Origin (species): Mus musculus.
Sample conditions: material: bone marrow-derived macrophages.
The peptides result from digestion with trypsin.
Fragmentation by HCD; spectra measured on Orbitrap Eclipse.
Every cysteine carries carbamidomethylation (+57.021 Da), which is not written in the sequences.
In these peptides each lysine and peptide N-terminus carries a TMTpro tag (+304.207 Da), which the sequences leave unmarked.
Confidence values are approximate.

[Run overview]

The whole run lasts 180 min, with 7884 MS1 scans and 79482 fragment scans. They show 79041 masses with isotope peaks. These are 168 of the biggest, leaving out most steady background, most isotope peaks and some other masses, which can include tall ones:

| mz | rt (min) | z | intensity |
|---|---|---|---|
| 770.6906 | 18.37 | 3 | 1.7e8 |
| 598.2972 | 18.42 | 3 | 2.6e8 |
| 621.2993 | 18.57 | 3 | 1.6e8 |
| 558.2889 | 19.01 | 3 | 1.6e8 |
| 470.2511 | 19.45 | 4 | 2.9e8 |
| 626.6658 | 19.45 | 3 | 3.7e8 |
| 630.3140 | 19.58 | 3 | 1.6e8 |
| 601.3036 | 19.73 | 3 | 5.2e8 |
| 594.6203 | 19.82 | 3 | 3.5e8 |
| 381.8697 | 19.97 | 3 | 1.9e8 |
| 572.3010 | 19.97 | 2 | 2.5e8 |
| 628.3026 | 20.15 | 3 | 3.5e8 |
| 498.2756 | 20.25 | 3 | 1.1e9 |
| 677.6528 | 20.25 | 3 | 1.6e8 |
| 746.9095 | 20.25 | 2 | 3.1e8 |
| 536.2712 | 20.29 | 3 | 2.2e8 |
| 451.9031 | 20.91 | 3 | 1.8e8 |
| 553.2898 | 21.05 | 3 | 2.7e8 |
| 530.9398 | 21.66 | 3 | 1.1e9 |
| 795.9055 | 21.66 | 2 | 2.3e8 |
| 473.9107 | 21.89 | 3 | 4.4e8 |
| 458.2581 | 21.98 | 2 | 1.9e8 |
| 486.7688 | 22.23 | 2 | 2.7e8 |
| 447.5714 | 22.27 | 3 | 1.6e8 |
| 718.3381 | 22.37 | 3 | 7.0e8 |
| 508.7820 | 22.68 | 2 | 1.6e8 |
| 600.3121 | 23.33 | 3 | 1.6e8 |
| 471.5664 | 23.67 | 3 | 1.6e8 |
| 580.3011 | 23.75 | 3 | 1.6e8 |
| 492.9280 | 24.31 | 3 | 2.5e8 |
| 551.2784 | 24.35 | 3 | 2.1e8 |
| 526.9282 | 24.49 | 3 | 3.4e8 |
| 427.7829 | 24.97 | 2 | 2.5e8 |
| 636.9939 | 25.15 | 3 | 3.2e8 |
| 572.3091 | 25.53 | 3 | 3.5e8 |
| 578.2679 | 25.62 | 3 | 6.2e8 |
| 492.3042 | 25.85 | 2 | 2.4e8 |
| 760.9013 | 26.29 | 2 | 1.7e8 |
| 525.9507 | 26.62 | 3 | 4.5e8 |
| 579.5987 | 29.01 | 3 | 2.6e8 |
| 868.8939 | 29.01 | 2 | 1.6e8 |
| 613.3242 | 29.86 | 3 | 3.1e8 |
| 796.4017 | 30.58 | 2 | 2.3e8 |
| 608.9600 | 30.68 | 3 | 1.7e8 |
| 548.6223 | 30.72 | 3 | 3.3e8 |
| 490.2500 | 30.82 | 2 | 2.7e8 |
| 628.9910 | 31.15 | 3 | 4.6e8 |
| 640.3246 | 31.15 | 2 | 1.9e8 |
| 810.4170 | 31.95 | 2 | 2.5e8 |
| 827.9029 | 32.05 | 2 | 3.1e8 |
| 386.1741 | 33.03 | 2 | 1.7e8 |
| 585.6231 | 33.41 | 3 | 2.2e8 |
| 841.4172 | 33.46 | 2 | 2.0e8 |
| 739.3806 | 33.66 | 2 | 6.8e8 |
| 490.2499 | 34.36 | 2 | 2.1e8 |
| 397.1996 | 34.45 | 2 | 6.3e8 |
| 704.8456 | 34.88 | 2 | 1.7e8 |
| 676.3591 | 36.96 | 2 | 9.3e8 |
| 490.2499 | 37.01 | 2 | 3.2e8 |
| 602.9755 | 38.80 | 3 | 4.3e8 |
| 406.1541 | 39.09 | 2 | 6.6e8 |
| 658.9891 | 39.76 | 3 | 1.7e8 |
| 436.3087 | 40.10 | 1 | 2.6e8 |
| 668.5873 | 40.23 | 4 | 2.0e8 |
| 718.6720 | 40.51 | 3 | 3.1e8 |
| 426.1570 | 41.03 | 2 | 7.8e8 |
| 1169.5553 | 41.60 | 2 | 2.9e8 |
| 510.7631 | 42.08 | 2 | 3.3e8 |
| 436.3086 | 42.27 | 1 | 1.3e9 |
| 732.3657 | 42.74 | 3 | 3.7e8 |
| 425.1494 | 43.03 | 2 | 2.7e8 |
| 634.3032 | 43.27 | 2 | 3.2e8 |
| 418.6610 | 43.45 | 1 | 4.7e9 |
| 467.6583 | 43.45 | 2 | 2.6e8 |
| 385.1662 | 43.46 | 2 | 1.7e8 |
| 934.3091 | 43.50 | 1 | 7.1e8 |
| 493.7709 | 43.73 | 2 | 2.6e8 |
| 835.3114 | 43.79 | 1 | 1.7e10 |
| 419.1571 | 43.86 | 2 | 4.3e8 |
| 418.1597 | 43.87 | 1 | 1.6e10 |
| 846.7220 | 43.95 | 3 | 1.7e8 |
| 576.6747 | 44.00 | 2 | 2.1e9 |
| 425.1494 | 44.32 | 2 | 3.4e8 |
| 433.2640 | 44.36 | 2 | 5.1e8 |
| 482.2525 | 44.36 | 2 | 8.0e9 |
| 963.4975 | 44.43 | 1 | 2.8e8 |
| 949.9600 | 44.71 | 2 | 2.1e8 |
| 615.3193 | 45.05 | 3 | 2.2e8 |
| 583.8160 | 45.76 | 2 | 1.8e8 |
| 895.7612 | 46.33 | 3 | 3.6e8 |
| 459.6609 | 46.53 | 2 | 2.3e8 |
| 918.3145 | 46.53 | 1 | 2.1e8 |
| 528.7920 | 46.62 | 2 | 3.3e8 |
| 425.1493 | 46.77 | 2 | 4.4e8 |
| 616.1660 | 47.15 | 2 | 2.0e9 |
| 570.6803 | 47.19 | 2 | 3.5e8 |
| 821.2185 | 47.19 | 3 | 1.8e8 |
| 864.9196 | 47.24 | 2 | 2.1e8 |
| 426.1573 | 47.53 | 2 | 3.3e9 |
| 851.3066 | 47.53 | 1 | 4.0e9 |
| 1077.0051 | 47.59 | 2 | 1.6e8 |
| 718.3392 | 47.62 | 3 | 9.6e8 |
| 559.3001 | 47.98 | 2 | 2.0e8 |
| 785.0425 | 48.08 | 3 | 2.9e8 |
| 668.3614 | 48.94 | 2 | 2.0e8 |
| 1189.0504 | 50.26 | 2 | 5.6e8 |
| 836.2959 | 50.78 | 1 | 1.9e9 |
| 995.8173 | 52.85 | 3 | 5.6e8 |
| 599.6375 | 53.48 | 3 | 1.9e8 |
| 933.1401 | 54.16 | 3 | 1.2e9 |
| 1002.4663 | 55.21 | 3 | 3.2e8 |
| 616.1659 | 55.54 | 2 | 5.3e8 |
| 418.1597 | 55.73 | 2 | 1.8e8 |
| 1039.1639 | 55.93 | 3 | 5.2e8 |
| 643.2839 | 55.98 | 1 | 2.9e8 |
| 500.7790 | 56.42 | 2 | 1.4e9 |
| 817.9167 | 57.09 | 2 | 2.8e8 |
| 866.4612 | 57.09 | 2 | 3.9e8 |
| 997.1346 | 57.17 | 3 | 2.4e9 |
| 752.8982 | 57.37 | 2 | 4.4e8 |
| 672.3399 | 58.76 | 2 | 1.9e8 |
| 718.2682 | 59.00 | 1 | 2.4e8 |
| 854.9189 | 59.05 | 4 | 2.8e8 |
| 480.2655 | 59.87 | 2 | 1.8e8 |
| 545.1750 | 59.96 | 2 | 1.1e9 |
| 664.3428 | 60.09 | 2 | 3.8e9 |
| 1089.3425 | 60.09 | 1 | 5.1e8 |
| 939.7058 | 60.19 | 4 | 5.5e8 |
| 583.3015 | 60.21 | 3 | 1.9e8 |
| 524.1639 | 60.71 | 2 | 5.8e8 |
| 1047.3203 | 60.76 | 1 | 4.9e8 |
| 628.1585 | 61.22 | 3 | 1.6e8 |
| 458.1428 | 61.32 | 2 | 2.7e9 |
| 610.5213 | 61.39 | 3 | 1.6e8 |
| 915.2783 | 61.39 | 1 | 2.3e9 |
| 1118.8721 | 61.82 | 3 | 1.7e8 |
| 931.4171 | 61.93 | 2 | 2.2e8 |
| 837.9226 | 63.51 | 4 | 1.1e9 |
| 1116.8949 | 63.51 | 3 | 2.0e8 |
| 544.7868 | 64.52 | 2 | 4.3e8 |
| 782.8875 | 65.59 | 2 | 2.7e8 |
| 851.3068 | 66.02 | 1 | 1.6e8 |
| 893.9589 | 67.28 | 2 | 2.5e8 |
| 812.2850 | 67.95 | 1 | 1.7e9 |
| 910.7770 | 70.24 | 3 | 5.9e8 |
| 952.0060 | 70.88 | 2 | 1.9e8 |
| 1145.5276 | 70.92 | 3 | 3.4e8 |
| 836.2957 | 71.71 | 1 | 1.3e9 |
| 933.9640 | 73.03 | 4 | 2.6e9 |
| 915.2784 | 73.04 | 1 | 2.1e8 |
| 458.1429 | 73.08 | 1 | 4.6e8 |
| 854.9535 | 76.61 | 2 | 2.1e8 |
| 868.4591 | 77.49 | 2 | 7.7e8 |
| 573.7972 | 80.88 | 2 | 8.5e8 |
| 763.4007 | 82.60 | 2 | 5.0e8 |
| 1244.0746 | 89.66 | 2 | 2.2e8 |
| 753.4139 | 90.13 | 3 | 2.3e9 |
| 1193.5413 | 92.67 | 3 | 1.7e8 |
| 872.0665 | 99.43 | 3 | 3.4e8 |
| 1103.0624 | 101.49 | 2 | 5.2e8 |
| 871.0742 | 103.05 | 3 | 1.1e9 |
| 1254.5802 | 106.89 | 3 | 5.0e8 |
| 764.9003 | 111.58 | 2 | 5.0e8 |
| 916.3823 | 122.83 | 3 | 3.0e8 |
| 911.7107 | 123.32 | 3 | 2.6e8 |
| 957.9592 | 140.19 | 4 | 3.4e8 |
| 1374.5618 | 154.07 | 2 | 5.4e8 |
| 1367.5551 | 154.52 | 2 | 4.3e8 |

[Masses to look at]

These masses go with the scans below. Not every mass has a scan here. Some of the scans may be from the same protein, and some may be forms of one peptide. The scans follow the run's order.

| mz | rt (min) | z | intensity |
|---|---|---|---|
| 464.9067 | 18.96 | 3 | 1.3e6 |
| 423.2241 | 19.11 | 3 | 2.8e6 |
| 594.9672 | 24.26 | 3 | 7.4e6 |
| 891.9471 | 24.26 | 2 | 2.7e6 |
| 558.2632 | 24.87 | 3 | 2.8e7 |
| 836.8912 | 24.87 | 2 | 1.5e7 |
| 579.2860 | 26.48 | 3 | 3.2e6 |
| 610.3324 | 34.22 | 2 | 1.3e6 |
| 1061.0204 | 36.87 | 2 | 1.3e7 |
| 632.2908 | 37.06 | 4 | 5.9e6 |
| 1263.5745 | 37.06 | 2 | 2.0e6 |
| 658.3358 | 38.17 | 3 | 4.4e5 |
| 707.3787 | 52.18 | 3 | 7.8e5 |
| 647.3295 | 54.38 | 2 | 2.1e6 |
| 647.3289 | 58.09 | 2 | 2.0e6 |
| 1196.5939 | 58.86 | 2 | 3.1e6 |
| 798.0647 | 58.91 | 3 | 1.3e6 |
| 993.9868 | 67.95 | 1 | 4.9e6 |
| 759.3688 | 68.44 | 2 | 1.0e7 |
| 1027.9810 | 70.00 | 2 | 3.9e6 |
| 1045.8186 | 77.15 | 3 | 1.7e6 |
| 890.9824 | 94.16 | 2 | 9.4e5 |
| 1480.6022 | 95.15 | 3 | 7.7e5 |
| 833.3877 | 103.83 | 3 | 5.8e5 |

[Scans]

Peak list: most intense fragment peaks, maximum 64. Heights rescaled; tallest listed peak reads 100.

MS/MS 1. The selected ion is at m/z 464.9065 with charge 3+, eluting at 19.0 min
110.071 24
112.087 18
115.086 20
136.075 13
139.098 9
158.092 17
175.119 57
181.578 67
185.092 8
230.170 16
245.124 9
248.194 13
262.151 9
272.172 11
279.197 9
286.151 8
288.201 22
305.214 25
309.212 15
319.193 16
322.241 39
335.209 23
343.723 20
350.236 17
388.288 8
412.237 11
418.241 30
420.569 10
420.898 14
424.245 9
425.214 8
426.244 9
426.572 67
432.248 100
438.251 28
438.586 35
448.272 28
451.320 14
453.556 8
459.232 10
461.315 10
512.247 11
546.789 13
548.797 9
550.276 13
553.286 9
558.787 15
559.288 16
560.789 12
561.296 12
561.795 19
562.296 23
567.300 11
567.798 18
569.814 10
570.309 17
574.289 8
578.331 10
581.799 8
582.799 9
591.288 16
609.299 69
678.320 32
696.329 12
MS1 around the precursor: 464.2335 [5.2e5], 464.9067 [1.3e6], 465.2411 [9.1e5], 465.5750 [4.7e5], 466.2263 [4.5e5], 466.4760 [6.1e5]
Labelled peaks: y1 +R (175.119); y2 +S (262.151); y3 +Y (425.214); y4 +S (512.247); y5 +P (609.299); b1 +R (461.315); b2^2 +R (309.212); y1-17 (158.092); y2-17 (245.124); y5-18 (591.288); y6-98 (678.320); b3-98^2 (343.723); p-98^3 (432.248); p-17^3 (459.232); immonium R-17 (112.087); immonium Y (136.075); cleaved tag (305.214)
Possible sequences:
1) RRS[+79.9663]PSYSR: confident
From: Cyclin-dependent kinase 13 (Cdk13, Q69ZA1) (or a close relative)

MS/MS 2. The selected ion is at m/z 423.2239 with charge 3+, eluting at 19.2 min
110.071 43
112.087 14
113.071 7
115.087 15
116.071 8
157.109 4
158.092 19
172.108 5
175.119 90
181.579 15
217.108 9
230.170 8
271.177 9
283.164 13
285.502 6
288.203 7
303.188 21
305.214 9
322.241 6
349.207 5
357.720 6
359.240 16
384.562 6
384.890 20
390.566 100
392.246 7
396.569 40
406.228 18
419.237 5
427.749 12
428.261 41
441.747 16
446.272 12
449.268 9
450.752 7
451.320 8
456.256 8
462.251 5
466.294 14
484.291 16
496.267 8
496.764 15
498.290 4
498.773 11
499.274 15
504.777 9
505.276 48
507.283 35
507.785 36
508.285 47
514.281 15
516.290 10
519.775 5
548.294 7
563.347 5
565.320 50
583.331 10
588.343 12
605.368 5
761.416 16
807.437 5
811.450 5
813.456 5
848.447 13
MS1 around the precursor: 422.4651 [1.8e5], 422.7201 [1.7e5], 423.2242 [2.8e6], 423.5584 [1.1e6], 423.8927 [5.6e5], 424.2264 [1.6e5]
Labelled peaks: y1 +R (175.119); y2 +L (288.203); y3 +A (359.240); b1 +S (392.246); b2 +G (449.268); b3 +R (605.368); b3^2 (303.188); y1-18 (157.109); y1-17 (158.092); y2-17 (271.177); y4-98 (428.261); y5-98 (565.320); y5-98^2 (283.164); b3-17 (588.343); b5-98 (811.450); b5-98^2 (406.228); b6-98^2 (441.747); b7-98^2 (498.290); p-98^3 (390.566); immonium H (110.071); immonium R-17 (112.087); cleaved tag (305.214)
Possible sequences:
1) SGRHS[+79.9663]ALR: confident
From: Formin-like protein 2 (Fmnl2, A2APV2)

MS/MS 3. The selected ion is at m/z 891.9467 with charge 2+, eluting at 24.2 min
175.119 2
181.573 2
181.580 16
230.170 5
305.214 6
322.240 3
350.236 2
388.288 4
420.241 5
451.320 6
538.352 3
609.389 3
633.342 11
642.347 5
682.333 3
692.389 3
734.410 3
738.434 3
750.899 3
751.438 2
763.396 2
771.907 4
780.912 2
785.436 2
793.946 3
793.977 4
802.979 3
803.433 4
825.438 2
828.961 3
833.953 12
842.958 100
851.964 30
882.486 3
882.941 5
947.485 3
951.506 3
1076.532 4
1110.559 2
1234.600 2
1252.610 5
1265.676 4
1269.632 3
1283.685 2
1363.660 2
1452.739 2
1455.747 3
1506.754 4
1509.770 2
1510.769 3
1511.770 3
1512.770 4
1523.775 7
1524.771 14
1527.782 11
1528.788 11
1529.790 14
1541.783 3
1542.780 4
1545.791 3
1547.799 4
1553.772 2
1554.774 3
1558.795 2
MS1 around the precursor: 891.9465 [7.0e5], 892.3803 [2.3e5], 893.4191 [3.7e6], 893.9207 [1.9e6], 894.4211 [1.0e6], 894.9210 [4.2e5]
Labelled peaks: y1 +K (451.320); y2 +S (538.352); y3 +A (609.389); y4 +E (738.434); y6 +GS (882.486); y10 (1363.660); y10^2 (682.333); b1 +D (420.241); b4 +GTR (734.410); y7-98 (951.506); y10-98 (1265.676); y10-98^2 (633.342); b5-98 (803.433); b7-98 (947.485); b8-98 (1076.532); b10-98 (1234.600); p-98^2 (842.958); p-18^2 (882.941); cleaved tag (305.214)
Possible sequences:
1) DGTRS[+79.9663]GSEASK: fairly confident
From: Cyclin-dependent kinase 13 (Cdk13, Q69ZA1)

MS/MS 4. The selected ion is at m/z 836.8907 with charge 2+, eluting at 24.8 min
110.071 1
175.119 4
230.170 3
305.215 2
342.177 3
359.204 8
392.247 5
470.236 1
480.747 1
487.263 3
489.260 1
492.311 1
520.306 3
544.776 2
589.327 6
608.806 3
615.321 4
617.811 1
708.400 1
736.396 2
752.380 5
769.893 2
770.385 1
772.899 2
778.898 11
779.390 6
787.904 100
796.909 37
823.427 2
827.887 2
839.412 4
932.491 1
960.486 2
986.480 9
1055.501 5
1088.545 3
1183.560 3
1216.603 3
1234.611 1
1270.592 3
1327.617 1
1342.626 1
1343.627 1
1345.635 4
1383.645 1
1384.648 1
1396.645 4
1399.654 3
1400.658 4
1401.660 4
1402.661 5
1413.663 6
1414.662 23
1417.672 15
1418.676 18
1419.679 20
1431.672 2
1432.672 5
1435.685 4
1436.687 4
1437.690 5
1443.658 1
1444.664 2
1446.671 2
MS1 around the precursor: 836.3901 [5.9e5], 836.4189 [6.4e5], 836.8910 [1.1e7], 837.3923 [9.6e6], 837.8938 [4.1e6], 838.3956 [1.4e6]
Labelled peaks: y1 +R (175.119); y3 +PS (359.204); y4 +Q (487.263); y5 +Q (615.321); y6 +H (752.380); y7 +S (839.412); y8 +F (986.480); b1 +S (392.247); b2 +Q (520.306); y3-17 (342.177); y4-17 (470.236); y9-98 (1055.501); y10-98 (1183.560); b3-98 (589.327); b4-98 (736.396); b5-98 (823.427); b6-98 (960.486); b6-98^2 (480.747); b7-98 (1088.545); b7-98^2 (544.776); b8-98 (1216.603); b8-98^2 (608.806); a2 (492.311); p-98^2 (787.904); p-18^2 (827.887); immonium H (110.071); cleaved tag (305.215)
Possible sequences:
1) SQS[+79.9663]FSHQQPSR: confident
From: Trafficking protein particle complex subunit 14 (Trappc14, Q3UTZ3)

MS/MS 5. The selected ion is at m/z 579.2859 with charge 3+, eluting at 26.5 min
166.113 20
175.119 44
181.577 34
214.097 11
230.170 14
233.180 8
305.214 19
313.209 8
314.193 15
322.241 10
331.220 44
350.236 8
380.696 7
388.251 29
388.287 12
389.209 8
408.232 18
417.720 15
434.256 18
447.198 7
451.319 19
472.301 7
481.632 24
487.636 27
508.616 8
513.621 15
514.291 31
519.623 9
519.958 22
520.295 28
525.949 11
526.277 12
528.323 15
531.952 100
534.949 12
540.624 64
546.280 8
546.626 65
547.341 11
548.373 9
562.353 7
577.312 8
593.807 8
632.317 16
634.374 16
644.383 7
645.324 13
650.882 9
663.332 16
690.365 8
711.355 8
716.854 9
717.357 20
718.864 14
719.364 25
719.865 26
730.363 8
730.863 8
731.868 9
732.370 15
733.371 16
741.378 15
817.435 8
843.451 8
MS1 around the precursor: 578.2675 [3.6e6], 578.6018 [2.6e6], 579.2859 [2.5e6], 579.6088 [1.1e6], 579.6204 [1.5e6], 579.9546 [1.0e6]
Labelled peaks: y1 +R (175.119); y2 +R (331.220); y2^2 (166.113); y6^2 (389.209); y7^2 +G (417.720); b1 +E (434.256); b2 +L (547.341); b3 +S (634.374); y2-18 (313.209); y2-17 (314.193); y5-17 (663.332); y6-17^2 (380.696); p-98^3 (546.626); int(PPHD) (447.198); cleaved tag (305.214)
Possible sequences:
1) ELSTS[+79.9663]GPPHDRR: tentative
2) ELST[+79.9663]SGPPHDRR: doubtful
3) ELS[+79.9663]TSGPPHDRR: doubtful
The fragments leave the site open.
From: Interferon-induced, double-stranded RNA-activated protein kinase (Eif2ak2, Q03963)

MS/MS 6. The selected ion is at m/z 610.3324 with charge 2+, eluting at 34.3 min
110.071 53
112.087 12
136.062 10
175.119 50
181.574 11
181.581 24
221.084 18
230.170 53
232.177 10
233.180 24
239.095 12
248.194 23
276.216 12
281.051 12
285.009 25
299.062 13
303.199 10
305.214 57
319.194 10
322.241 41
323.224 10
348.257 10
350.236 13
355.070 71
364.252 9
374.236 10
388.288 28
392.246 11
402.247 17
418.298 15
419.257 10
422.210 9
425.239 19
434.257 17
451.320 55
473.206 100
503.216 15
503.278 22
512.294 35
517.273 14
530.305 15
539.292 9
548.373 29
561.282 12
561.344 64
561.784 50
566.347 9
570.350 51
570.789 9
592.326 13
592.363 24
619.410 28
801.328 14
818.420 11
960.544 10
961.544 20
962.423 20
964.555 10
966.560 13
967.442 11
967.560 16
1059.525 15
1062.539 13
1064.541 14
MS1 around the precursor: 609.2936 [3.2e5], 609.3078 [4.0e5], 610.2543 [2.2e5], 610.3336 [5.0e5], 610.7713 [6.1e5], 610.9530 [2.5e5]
Labelled peaks: y1 +R (175.119); y3 +VQ (402.247); y4 +D (517.273); b5 (818.420); b3-18 (570.350); immonium R-17 (112.087); cleaved tag (305.214)
Possible sequences:
1) VSPDDVQR: doubtful
From: Interferon-induced, double-stranded RNA-activated protein kinase (Eif2ak2, Q03963), if the peptide is right

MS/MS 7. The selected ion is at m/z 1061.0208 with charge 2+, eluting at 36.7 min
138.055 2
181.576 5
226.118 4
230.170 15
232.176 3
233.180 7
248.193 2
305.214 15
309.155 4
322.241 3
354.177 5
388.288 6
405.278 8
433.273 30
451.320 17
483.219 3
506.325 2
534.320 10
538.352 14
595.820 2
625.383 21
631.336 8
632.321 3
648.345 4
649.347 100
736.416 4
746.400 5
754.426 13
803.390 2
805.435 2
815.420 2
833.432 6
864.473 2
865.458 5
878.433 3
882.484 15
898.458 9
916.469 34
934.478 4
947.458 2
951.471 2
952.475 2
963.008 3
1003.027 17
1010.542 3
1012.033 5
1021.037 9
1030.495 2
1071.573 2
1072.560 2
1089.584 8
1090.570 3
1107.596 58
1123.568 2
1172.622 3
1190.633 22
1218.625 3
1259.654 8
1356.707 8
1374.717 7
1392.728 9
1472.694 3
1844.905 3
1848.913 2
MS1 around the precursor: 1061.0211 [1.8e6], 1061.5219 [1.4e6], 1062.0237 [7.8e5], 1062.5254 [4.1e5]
Labelled peaks: y1 +K (451.320); y2 +S (538.352); y3 +S (625.383); y4 +E (754.426); y5 +Q (882.484); y6 +Q (1010.542); y7 +P (1107.596); y10 +PST[+79.9663] (1472.694); b1 +Q (433.273); b2 +T (534.320); b3 +D (649.347); b4 +P (746.400); b5 +S (833.432); y4-18 (736.416); y5-18 (864.473); y5-17 (865.458); y7-18 (1089.584); y7-17 (1090.570); y8-98 (1190.633); y8-98^2 (595.820); y10-98 (1374.717); b3-18 (631.336); b3-17 (632.321); b5-18 (815.420); b6-98 (916.469); a1 (405.278); a2 (506.325); a5 (805.435); p-98^2 (1012.033); int(PQ) (226.118); int(PQQ) (354.177); int(PQQE) (483.219); cleaved tag (305.214)
Possible sequences:
1) QTDPST[+79.9663]PQQESSK: confident
From: Cyclin-dependent kinase 13 (Cdk13, Q69ZA1)

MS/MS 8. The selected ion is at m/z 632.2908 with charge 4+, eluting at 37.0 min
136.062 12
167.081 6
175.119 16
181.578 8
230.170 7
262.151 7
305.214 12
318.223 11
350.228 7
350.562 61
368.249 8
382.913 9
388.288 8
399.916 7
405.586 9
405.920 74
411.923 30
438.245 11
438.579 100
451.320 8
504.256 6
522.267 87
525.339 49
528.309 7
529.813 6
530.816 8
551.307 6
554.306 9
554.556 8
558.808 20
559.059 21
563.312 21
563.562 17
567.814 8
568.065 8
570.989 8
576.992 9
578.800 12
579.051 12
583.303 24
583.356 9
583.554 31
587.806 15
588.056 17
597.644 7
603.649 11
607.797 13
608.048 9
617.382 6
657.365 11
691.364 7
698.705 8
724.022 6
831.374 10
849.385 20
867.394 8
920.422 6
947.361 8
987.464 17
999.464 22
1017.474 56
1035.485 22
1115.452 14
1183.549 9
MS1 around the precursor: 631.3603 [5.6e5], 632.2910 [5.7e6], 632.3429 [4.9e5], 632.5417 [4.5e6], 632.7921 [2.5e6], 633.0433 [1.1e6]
Labelled peaks: y1 +R (175.119); y2 +S (262.151); y4 +PY (522.267); y9 (947.361); y11 +PA (1115.452); y4-18 (504.256); y9-98 (849.385); y10-98 (920.422); y11-98 (1017.474); b4-98^2 (525.339); b6-98^2 (657.365); p-98^4 (607.797); cleaved tag (305.214); p-98^4 isotope (608.048)
Possible sequences:
1) SRKS[+79.9663]PS[+79.9663]PAGGGSS[+79.9663]PYSR: tentative
2) S[+79.9663]RKSPS[+79.9663]PAGGGSS[+79.9663]PYSR: doubtful
3) SRKS[+79.9663]PS[+79.9663]PAGGGS[+79.9663]SPYSR: doubtful
4) S[+79.9663]RKSPS[+79.9663]PAGGGS[+79.9663]SPYSR: doubtful
The fragments leave the site open.
From: Cyclin-dependent kinase 13 (Cdk13, Q69ZA1)

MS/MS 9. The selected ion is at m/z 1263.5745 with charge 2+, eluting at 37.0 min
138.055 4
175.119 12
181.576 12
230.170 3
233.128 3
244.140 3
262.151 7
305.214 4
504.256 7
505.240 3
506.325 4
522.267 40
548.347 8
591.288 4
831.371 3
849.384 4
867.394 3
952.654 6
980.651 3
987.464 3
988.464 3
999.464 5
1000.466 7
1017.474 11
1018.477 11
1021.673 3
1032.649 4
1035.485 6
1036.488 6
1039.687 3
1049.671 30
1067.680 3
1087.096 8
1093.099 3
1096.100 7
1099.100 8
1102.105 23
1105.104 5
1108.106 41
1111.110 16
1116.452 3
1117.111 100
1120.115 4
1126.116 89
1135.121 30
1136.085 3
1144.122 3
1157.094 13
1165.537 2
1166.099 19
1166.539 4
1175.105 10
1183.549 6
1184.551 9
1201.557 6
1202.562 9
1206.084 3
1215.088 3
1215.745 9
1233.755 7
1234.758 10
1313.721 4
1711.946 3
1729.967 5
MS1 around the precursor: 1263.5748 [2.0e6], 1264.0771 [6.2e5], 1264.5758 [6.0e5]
Labelled peaks: none
Possible sequences: no reliable match

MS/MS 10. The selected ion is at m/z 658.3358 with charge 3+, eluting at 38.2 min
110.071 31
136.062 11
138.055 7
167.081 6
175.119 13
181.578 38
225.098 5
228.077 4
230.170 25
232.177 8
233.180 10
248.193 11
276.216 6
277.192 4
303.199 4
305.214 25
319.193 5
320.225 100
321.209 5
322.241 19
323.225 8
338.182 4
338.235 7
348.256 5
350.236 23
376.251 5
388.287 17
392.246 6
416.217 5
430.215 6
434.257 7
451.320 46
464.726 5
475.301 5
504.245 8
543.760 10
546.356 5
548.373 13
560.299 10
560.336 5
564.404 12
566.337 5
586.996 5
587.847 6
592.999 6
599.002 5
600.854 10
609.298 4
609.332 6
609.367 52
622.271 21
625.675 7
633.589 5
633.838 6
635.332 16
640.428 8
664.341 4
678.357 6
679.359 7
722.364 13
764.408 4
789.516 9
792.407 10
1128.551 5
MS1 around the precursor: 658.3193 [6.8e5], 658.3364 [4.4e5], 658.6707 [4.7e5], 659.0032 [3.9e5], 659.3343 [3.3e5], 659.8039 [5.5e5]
Labelled peaks: y1 +K (451.320); y2 +L (564.404); y4 +PQ (789.516); b3 +NTD (635.332); b4 +S (722.364); b5^2 +H (430.215); b6-98^2 (464.726); b8-98^2 (543.760); p-98^3 (625.675); immonium H (110.071); cleaved tag (305.214)
Possible sequences:
1) NTDSHS[+79.9663]ASPQLK: leaning
2) NTDSHSAS[+79.9663]PQLK: doubtful
The fragments leave the site open.
From: DNA topoisomerase 2-binding protein 1 (Topbp1, Q6ZQF0)

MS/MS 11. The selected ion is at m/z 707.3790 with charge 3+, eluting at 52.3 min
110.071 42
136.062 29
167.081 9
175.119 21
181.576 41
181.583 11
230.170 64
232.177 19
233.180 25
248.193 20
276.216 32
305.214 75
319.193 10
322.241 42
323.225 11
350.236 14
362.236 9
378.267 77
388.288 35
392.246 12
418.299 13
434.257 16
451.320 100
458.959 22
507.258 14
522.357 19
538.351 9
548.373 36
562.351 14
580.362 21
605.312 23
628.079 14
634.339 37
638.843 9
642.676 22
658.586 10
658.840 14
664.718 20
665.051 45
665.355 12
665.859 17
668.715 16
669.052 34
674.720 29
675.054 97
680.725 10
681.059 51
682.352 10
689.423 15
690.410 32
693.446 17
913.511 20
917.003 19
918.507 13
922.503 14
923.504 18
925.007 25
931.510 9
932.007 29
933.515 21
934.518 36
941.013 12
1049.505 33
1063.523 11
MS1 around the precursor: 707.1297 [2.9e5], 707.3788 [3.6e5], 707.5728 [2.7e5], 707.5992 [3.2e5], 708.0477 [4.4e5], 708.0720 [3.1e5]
Labelled peaks: y1 +K (451.320); y2 +E (580.362); y3 +L (693.446); b1 +E (434.257); b3 +EA (634.339); y2-18 (562.351); b9-98^2 (665.355); p-98^3 (674.720); cleaved tag (305.214); b9-98^2 isotope (665.859)
Possible sequences:
1) EEAIQRQST[+79.9663]LEK: tentative
2) EEAIQRQS[+79.9663]TLEK: tentative
The fragments leave the site open.
From: Formin-like protein 2 (Fmnl2, A2APV2)

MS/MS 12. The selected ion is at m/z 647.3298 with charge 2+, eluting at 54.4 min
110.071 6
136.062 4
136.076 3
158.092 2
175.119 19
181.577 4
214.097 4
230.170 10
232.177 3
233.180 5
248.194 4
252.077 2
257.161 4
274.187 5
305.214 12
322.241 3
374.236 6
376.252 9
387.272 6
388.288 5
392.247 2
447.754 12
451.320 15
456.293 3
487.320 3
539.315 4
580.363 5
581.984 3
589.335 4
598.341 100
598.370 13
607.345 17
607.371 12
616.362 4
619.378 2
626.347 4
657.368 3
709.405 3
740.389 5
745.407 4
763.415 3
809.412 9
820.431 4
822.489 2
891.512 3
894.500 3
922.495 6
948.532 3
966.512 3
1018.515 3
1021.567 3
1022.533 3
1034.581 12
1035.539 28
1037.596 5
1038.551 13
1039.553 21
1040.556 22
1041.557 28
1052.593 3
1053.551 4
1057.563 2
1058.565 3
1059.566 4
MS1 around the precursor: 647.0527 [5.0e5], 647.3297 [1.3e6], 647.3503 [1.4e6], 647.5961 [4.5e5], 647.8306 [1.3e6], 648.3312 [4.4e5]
Labelled peaks: y1 +R (175.119); y2 +V (274.187); y3 +I (387.272); b1 +A (376.252); b2 +Y (539.315); b3 +S (626.347); b4 +N (740.389); y1-17 (158.092); y2-17 (257.161); y4-98 (456.293); y6-98 (657.368); y7-98 (820.431); b5-98 (809.412); b6-98 (922.495); b7-98 (1021.567); p-98^2 (598.341); immonium Y (136.076); cleaved tag (305.214)
Possible sequences:
1) AYSNS[+79.9663]IVR: confident
From: WD repeat-containing protein 13 (Wdr13, Q91V09)

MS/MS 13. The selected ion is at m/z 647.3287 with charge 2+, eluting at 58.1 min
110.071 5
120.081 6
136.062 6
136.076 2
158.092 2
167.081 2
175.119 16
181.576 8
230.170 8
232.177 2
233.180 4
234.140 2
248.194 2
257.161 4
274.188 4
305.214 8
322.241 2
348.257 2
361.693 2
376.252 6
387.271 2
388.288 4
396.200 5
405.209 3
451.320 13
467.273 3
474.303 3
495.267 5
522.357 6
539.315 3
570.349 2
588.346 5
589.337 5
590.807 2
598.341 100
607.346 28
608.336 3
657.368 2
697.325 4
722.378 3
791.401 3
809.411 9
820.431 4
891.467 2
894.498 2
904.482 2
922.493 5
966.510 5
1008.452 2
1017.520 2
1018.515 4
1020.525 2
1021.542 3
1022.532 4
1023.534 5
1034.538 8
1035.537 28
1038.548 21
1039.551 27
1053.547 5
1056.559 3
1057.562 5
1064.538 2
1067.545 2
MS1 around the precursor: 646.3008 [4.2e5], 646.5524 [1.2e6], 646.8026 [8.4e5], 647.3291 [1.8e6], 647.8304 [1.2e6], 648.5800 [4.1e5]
Same precursor as scan 12, but 4 min later. A modification may sit on another residue here, which would move the fragments between the two sites. The peaks in common include that scan's b1, b2, y1, y2 and y3.
Labelled peaks: y1 +R (175.119); y2 +V (274.188); y3 +I (387.271); y4 +S (474.303); y5 +N (588.346); b1 +A (376.252); b2 +Y (539.315); y1-17 (158.092); y2-17 (257.161); y6-98 (657.368); y7-98 (820.431); b3-98 (608.336); b4-98 (722.378); b5-98 (809.411); b6-98 (922.493); a1 (348.257); p-98^2 (598.341); immonium Y (136.076); cleaved tag (305.214)
Possible sequences:
1) AYS[+79.9663]NSIVR: confident
From: WD repeat-containing protein 13 (Wdr13, Q91V09)

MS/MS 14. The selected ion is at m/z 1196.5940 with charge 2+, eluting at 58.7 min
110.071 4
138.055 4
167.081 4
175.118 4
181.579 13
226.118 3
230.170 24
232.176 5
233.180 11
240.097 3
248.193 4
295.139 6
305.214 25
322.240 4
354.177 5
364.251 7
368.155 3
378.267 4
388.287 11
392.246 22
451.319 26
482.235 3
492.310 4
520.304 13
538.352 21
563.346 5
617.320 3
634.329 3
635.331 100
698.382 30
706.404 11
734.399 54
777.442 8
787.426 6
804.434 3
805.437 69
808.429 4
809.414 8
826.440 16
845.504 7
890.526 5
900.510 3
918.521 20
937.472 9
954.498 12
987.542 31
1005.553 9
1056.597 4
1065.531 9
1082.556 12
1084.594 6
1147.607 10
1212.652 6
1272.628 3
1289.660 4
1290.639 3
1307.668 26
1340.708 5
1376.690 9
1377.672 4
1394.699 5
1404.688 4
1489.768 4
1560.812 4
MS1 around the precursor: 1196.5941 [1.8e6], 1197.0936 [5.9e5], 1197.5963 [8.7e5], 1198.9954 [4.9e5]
Labelled peaks: y1 +K (451.319); y2 +S (538.352); y3 +C (698.382); y4 +Q (826.440); y5 +Q (954.498); y6 +Q (1082.556); y8 +PQ (1307.668); b1 +S (392.246); b2 +Q (520.304); b3 +D (635.331); b4 +V (734.399); b5 +A (805.437); b6 +I (918.521); y4-18 (808.429); y4-17 (809.414); y5-17 (937.472); y6-17 (1065.531); y8-18 (1289.660); y8-17 (1290.639); y9-98 (1376.690); y10-98 (1489.768); y11-98 (1560.812); b3-18 (617.320); b5-18 (787.426); b6-18 (900.510); b7-98 (987.542); b8-98 (1084.594); b9-98 (1212.652); b10-98 (1340.708); a1 (364.251); a2 (492.310); a4 (706.404); a5 (777.442); a6 (890.526); p-98^2 (1147.607); int(PQ) (226.118); int(PQQ) (354.177); int(PQQQ) (482.235); cleaved tag (305.214)
Possible sequences:
1) SQDVAIS[+79.9663]PQQQQCSK: confident
From: Enhancer of mRNA-decapping protein 3 (Edc3, Q8K2D3)

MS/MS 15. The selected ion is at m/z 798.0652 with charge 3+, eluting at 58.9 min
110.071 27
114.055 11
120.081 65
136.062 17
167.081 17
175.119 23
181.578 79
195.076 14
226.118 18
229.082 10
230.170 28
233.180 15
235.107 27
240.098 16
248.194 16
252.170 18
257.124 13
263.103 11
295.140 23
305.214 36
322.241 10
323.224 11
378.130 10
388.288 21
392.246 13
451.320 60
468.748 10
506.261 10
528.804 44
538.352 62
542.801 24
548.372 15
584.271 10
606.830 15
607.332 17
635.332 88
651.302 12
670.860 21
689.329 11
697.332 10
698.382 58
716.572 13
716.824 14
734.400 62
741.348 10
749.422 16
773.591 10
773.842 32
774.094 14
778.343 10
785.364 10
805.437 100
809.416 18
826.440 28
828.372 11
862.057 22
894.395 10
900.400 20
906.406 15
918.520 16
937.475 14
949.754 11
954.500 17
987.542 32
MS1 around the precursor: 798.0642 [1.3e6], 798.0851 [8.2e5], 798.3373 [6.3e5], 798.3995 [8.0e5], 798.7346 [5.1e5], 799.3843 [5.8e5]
The same neutral mass as scan 14, at another charge and at about the same time. Shared peaks include that scan's b4, b5, b6, y1, y2, y3, y4 and y5.
Labelled peaks: y1 +K (451.320); y2 +S (538.352); y3 +C (698.382); y4 +Q (826.440); y5 +Q (954.500); b1 +S (392.246); b3 +QD (635.332); b4 +V (734.400); b5 +A (805.437); b6 +I (918.520); y4-17 (809.416); y5-17 (937.475); y5-18^2 (468.748); b7-98 (987.542); a3 (607.332); cleaved tag (305.214)
Possible sequences:
1) SQDVAIS[+79.9663]PQQQQCSK: confident
From: Enhancer of mRNA-decapping protein 3 (Edc3, Q8K2D3)

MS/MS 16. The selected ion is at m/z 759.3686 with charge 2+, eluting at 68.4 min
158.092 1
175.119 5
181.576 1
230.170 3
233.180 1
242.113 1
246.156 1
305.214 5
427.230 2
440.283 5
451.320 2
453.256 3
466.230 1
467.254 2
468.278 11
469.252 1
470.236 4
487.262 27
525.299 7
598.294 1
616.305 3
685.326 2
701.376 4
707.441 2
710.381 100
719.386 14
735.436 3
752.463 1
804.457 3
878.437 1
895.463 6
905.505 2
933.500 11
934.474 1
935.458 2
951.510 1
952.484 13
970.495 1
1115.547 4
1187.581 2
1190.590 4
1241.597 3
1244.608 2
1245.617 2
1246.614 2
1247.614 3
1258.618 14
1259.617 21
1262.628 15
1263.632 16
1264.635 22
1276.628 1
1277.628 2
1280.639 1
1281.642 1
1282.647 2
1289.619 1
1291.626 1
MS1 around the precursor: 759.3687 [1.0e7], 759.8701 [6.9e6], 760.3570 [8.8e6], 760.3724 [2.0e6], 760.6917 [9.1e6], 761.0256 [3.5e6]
Labelled peaks: y1 +R (175.119); y2 +A (246.156); y5 +PGS (487.262); y6 +E (616.305); b1 +Y (468.278); b2 +G (525.299); b4 +PL (735.436); y1-17 (158.092); y5-18 (469.252); y5-17 (470.236); y6-18 (598.294); y7-98 (685.326); y9-98 (895.463); y10-98 (952.484); b5-98 (804.457); b6-98 (933.500); a1 (440.283); a4 (707.441); p-98^2 (710.381); int(PGS) (242.113); cleaved tag (305.214)
Possible sequences:
1) YGPLS[+79.9663]EPGSAR: confident
From: WD repeat-containing protein 13 (Wdr13, Q91V09)

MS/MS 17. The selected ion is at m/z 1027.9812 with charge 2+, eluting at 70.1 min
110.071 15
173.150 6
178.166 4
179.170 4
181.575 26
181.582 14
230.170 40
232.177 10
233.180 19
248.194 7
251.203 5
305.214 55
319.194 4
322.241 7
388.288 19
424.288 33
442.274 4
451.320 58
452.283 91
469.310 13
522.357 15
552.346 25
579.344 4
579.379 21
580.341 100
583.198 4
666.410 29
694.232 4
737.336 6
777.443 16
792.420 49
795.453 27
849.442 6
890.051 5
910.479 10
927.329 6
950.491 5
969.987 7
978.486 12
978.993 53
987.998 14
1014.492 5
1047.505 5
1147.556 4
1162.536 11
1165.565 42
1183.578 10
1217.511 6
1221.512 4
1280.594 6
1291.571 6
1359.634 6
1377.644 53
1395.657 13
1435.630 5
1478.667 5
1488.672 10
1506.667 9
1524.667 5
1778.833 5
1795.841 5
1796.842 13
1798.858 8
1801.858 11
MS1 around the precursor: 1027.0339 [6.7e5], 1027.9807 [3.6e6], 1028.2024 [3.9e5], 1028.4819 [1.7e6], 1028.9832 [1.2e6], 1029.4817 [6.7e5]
Labelled peaks: y1 +K (451.320); y2 +A (522.357); y3 +G (579.379); y4 +S (666.410); y5 +E (795.453); y6 +D (910.479); b1 +F (452.283); b2 +Q (580.341); b4 +PD (792.420); b5 +G (849.442); b6 +E (978.486); y5-18 (777.443); y9-98 (1165.565); y10-98 (1280.594); y11-98 (1377.644); b7-98 (1047.505); b8-98 (1162.536); b9-98 (1291.571); b11-98 (1435.630); b12-98 (1506.667); a1 (424.288); a2 (552.346); a6 (950.491); p-98^2 (978.993); cleaved tag (305.214)
Possible sequences:
1) FQPDGES[+79.9663]DESGAK: confident
From: Pumilio homolog 3 (Pum3, Q8BKS9)

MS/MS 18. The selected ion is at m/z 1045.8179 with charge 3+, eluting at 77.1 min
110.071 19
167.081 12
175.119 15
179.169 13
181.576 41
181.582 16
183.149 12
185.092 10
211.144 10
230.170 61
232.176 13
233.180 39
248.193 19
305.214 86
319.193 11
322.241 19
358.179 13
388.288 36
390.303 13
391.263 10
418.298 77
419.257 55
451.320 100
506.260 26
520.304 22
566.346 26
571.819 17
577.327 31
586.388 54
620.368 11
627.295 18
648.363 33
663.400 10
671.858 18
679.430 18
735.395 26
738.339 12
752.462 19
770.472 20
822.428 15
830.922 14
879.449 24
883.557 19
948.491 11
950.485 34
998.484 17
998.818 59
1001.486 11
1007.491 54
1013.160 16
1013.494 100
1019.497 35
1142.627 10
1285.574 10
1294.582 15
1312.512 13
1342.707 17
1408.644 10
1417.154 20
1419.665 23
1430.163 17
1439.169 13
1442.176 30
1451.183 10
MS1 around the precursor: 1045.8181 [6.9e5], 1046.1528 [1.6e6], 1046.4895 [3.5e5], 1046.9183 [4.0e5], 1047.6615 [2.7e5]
Labelled peaks: y1 +K (451.320); y2 +D (566.346); y3 +I (679.430); y6 +FCR (1142.627); y6^2 (571.819); y8 +AE (1342.707); y8^2 (671.858); b1 +N (419.257); b2 +T (520.304); b3 +G (577.327); b4 +A (648.363); b5 +S (735.395); b6 +S (822.428); b7 +G (879.449); b8 +A (950.485); a1 (391.263); a4 (620.368); p-98^3 (1013.160); cleaved tag (305.214)
Possible sequences:
1) NTGASSGATS[+79.9663]EESTEAEFCRIDK: tentative
2) NTGASSGATSEES[+79.9663]TEAEFCRIDK: doubtful
3) NTGASSGAT[+79.9663]SEESTEAEFCRIDK: doubtful
4) NTGASSGATSEEST[+79.9663]EAEFCRIDK: doubtful
The fragments leave the site open.
From: Stromal interaction molecule 1 (Stim1, P70302)

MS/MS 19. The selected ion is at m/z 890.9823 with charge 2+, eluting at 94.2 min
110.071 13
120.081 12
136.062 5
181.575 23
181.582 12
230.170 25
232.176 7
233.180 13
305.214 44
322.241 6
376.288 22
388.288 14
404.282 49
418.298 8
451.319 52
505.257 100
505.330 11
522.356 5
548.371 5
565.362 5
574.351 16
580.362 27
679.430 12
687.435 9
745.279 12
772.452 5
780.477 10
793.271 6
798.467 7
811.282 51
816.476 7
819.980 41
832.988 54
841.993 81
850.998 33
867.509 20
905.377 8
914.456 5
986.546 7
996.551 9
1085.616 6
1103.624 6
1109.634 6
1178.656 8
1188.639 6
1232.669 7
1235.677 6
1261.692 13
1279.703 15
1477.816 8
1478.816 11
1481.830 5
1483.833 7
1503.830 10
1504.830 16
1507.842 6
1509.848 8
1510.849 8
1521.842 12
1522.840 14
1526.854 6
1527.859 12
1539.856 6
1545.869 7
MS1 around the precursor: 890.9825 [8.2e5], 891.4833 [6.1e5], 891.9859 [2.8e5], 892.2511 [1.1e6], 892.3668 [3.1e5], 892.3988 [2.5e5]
Labelled peaks: y1 +K (451.319); y2 +E (580.362); y3 +V (679.430); y4 +T (780.477); y5 +S (867.509); y6 +E (996.551); y7 +L (1109.634); b1 +V (404.282); b2 +T (505.330); b5 +S[+79.9663]LE (914.456); y8-98 (1178.656); y9-98 (1279.703); b3-98 (574.351); b4-98 (687.435); b5-98 (816.476); b8-98 (1103.624); b9-98 (1232.669); a1 (376.288); p-98^2 (841.993); cleaved tag (305.214)
Possible sequences:
1) VTS[+79.9663]LESTVEK: confident
From: C-type lectin domain family 10 member A (Clec10a, P49300)

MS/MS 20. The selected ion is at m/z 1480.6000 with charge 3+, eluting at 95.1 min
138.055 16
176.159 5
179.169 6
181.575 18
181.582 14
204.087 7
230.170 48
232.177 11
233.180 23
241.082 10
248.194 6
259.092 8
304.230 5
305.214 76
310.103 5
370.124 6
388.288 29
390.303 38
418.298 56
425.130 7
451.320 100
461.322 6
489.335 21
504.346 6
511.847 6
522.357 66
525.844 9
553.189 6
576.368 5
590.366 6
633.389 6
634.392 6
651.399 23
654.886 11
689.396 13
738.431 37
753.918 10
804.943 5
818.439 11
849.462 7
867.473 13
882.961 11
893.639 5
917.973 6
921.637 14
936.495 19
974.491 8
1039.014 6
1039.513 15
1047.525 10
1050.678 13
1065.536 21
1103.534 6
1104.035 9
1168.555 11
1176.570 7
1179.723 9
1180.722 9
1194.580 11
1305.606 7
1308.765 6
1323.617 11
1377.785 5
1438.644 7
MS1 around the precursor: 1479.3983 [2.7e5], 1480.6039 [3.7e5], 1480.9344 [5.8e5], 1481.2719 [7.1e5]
Labelled peaks: y1 +K (451.320); y2 +A (522.357); y3 +E (651.399); y4 +S (738.431); y5 +E (867.473); b1 +I (418.298); b2 +A (489.335); b3 +K (921.637); b3^2 (461.322); b4 +E (1050.678); b4^2 (525.844); b5 +E (1179.723); b5^2 (590.366); b6 +E (1308.765); b6^2 (654.886); y2-18 (504.346); y3-18 (633.389); y5-18 (849.462); y6-98 (936.495); y7-98 (1065.536); y8-98 (1194.580); y9-98 (1323.617); y10-98 (1438.644); b7-98 (1377.785); b7-98^2 (689.396); b8-98^2 (753.918); b9-98^2 (818.439); b10-98^2 (882.961); a1 (390.303); a3 (893.639); int(EE-18) (241.082); int(EE) (259.092); cleaved tag (305.214); b5 isotope (1180.722)
Possible sequences:
1) IAKEEES[+79.9663]EEES[+79.9663]NEEEEEDDEEES[+79.9663]ESEAK: confident
From: SWI/SNF-related matrix-associated actin-dependent regulator of chromatin subfamily A member 2 (Smarca2, Q6DIC0)

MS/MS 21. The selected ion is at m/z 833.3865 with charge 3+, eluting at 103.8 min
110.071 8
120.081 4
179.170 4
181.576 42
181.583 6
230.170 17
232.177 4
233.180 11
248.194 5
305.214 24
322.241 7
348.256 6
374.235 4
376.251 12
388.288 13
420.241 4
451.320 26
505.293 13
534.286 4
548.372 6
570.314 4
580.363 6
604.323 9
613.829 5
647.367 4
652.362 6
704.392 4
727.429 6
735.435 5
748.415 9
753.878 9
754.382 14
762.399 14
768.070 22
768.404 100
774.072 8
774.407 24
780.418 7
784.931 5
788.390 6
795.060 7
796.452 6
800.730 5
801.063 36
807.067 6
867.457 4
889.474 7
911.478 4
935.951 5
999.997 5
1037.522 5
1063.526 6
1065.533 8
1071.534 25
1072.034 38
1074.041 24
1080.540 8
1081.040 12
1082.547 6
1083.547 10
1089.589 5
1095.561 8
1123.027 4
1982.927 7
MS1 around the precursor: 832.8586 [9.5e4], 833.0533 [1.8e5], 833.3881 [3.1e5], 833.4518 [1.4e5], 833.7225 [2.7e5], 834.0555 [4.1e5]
Labelled peaks: y1 +K (451.320); y2 +E (580.363); y3 +F (727.429); b1 +A (376.251); b2 +E (505.293); b3 +F (652.362); b4 +Q (780.418); b5 +S (867.457); b7 +LD (1095.561); y4-98 (796.452); y5-98 (911.478); b11-98^2 (753.878); a1 (348.256); p-98^3 (800.730); immonium F (120.081); cleaved tag (305.214); b11-98^2 isotope (754.382)
Possible sequences:
1) AEFQSLDS[+79.9663]RADS[+79.9663]FEK: confident
From: C-type lectin domain family 10 member A (Clec10a, P49300)

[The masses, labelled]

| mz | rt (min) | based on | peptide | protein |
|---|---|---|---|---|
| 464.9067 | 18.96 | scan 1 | RRS[+79.9663]PSYSR | Cdk13 (or a close relative) |
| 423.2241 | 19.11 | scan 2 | SGRHS[+79.9663]ALR | Fmnl2 |
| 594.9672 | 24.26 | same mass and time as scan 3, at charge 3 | DGTRS[+79.9663]GSEASK | Cdk13 |
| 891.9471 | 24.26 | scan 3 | DGTRS[+79.9663]GSEASK | Cdk13 |
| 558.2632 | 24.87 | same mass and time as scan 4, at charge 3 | SQS[+79.9663]FSHQQPSR | Trappc14 |
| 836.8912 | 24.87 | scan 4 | SQS[+79.9663]FSHQQPSR | Trappc14 |
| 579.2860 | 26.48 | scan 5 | ELSTS[+79.9663]GPPHDRR (site uncertain) | Eif2ak2 |
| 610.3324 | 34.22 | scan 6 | VSPDDVQR (only a guess) | Eif2ak2, if the peptide is right |
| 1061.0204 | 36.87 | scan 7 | QTDPST[+79.9663]PQQESSK | Cdk13 |
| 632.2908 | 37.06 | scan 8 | SRKS[+79.9663]PS[+79.9663]PAGGGSS[+79.9663]PYSR (site uncertain) | Cdk13 |
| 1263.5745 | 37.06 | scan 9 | unlabelled | - |
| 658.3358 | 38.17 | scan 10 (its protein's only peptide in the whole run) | NTDSHS[+79.9663]ASPQLK (site uncertain) | Topbp1 (rests on one peptide) |
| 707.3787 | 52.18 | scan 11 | EEAIQRQST[+79.9663]LEK (site uncertain) | Fmnl2 |
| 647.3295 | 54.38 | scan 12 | AYSNS[+79.9663]IVR | Wdr13 |
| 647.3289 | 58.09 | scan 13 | AYS[+79.9663]NSIVR | Wdr13 |
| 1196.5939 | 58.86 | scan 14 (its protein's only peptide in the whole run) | SQDVAIS[+79.9663]PQQQQCSK | Edc3 (rests on one peptide) |
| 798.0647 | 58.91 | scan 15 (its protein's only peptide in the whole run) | SQDVAIS[+79.9663]PQQQQCSK | Edc3 (rests on one peptide) |
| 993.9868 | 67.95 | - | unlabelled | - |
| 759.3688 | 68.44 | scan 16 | YGPLS[+79.9663]EPGSAR | Wdr13 |
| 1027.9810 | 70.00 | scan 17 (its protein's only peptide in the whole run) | FQPDGES[+79.9663]DESGAK | Pum3 (rests on one peptide) |
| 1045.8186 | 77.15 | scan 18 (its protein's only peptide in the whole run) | NTGASSGATS[+79.9663]EESTEAEFCRIDK (site uncertain) | Stim1 (rests on one peptide) |
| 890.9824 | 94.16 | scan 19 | VTS[+79.9663]LESTVEK | Clec10a |
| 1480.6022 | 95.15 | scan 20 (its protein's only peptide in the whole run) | IAKEEES[+79.9663]EEES[+79.9663]NEEEEEDDEEES[+79.9663]ESEAK | Smarca2 (rests on one peptide) |
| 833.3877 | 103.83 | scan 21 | AEFQSLDS[+79.9663]RADS[+79.9663]FEK | Clec10a |

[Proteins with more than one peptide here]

- Scans 1, 3, 7 and 8: 4 peptides of Cyclin-dependent kinase 13 (Cdk13, Q69ZA1). These scans cover residues 220-230, 338-354, 366-373 and 1142-1154 of its 1511 residues. 1 of the peptides could also come from a close relative.
- Scans 2 and 11: 2 peptides of Formin-like protein 2 (Fmnl2, A2APV2). These scans cover residues 192-199 and 459-470 of its 1086 residues.
- Scans 12, 13 and 16: 2 peptides of WD repeat-containing protein 13 (Wdr13, Q91V09). These scans cover residues 66-84 of its 485 residues.
- Scans 19 and 21: 2 peptides of C-type lectin domain family 10 member A (Clec10a, P49300). These scans cover residues 81-95 and 121-130 of its 304 residues.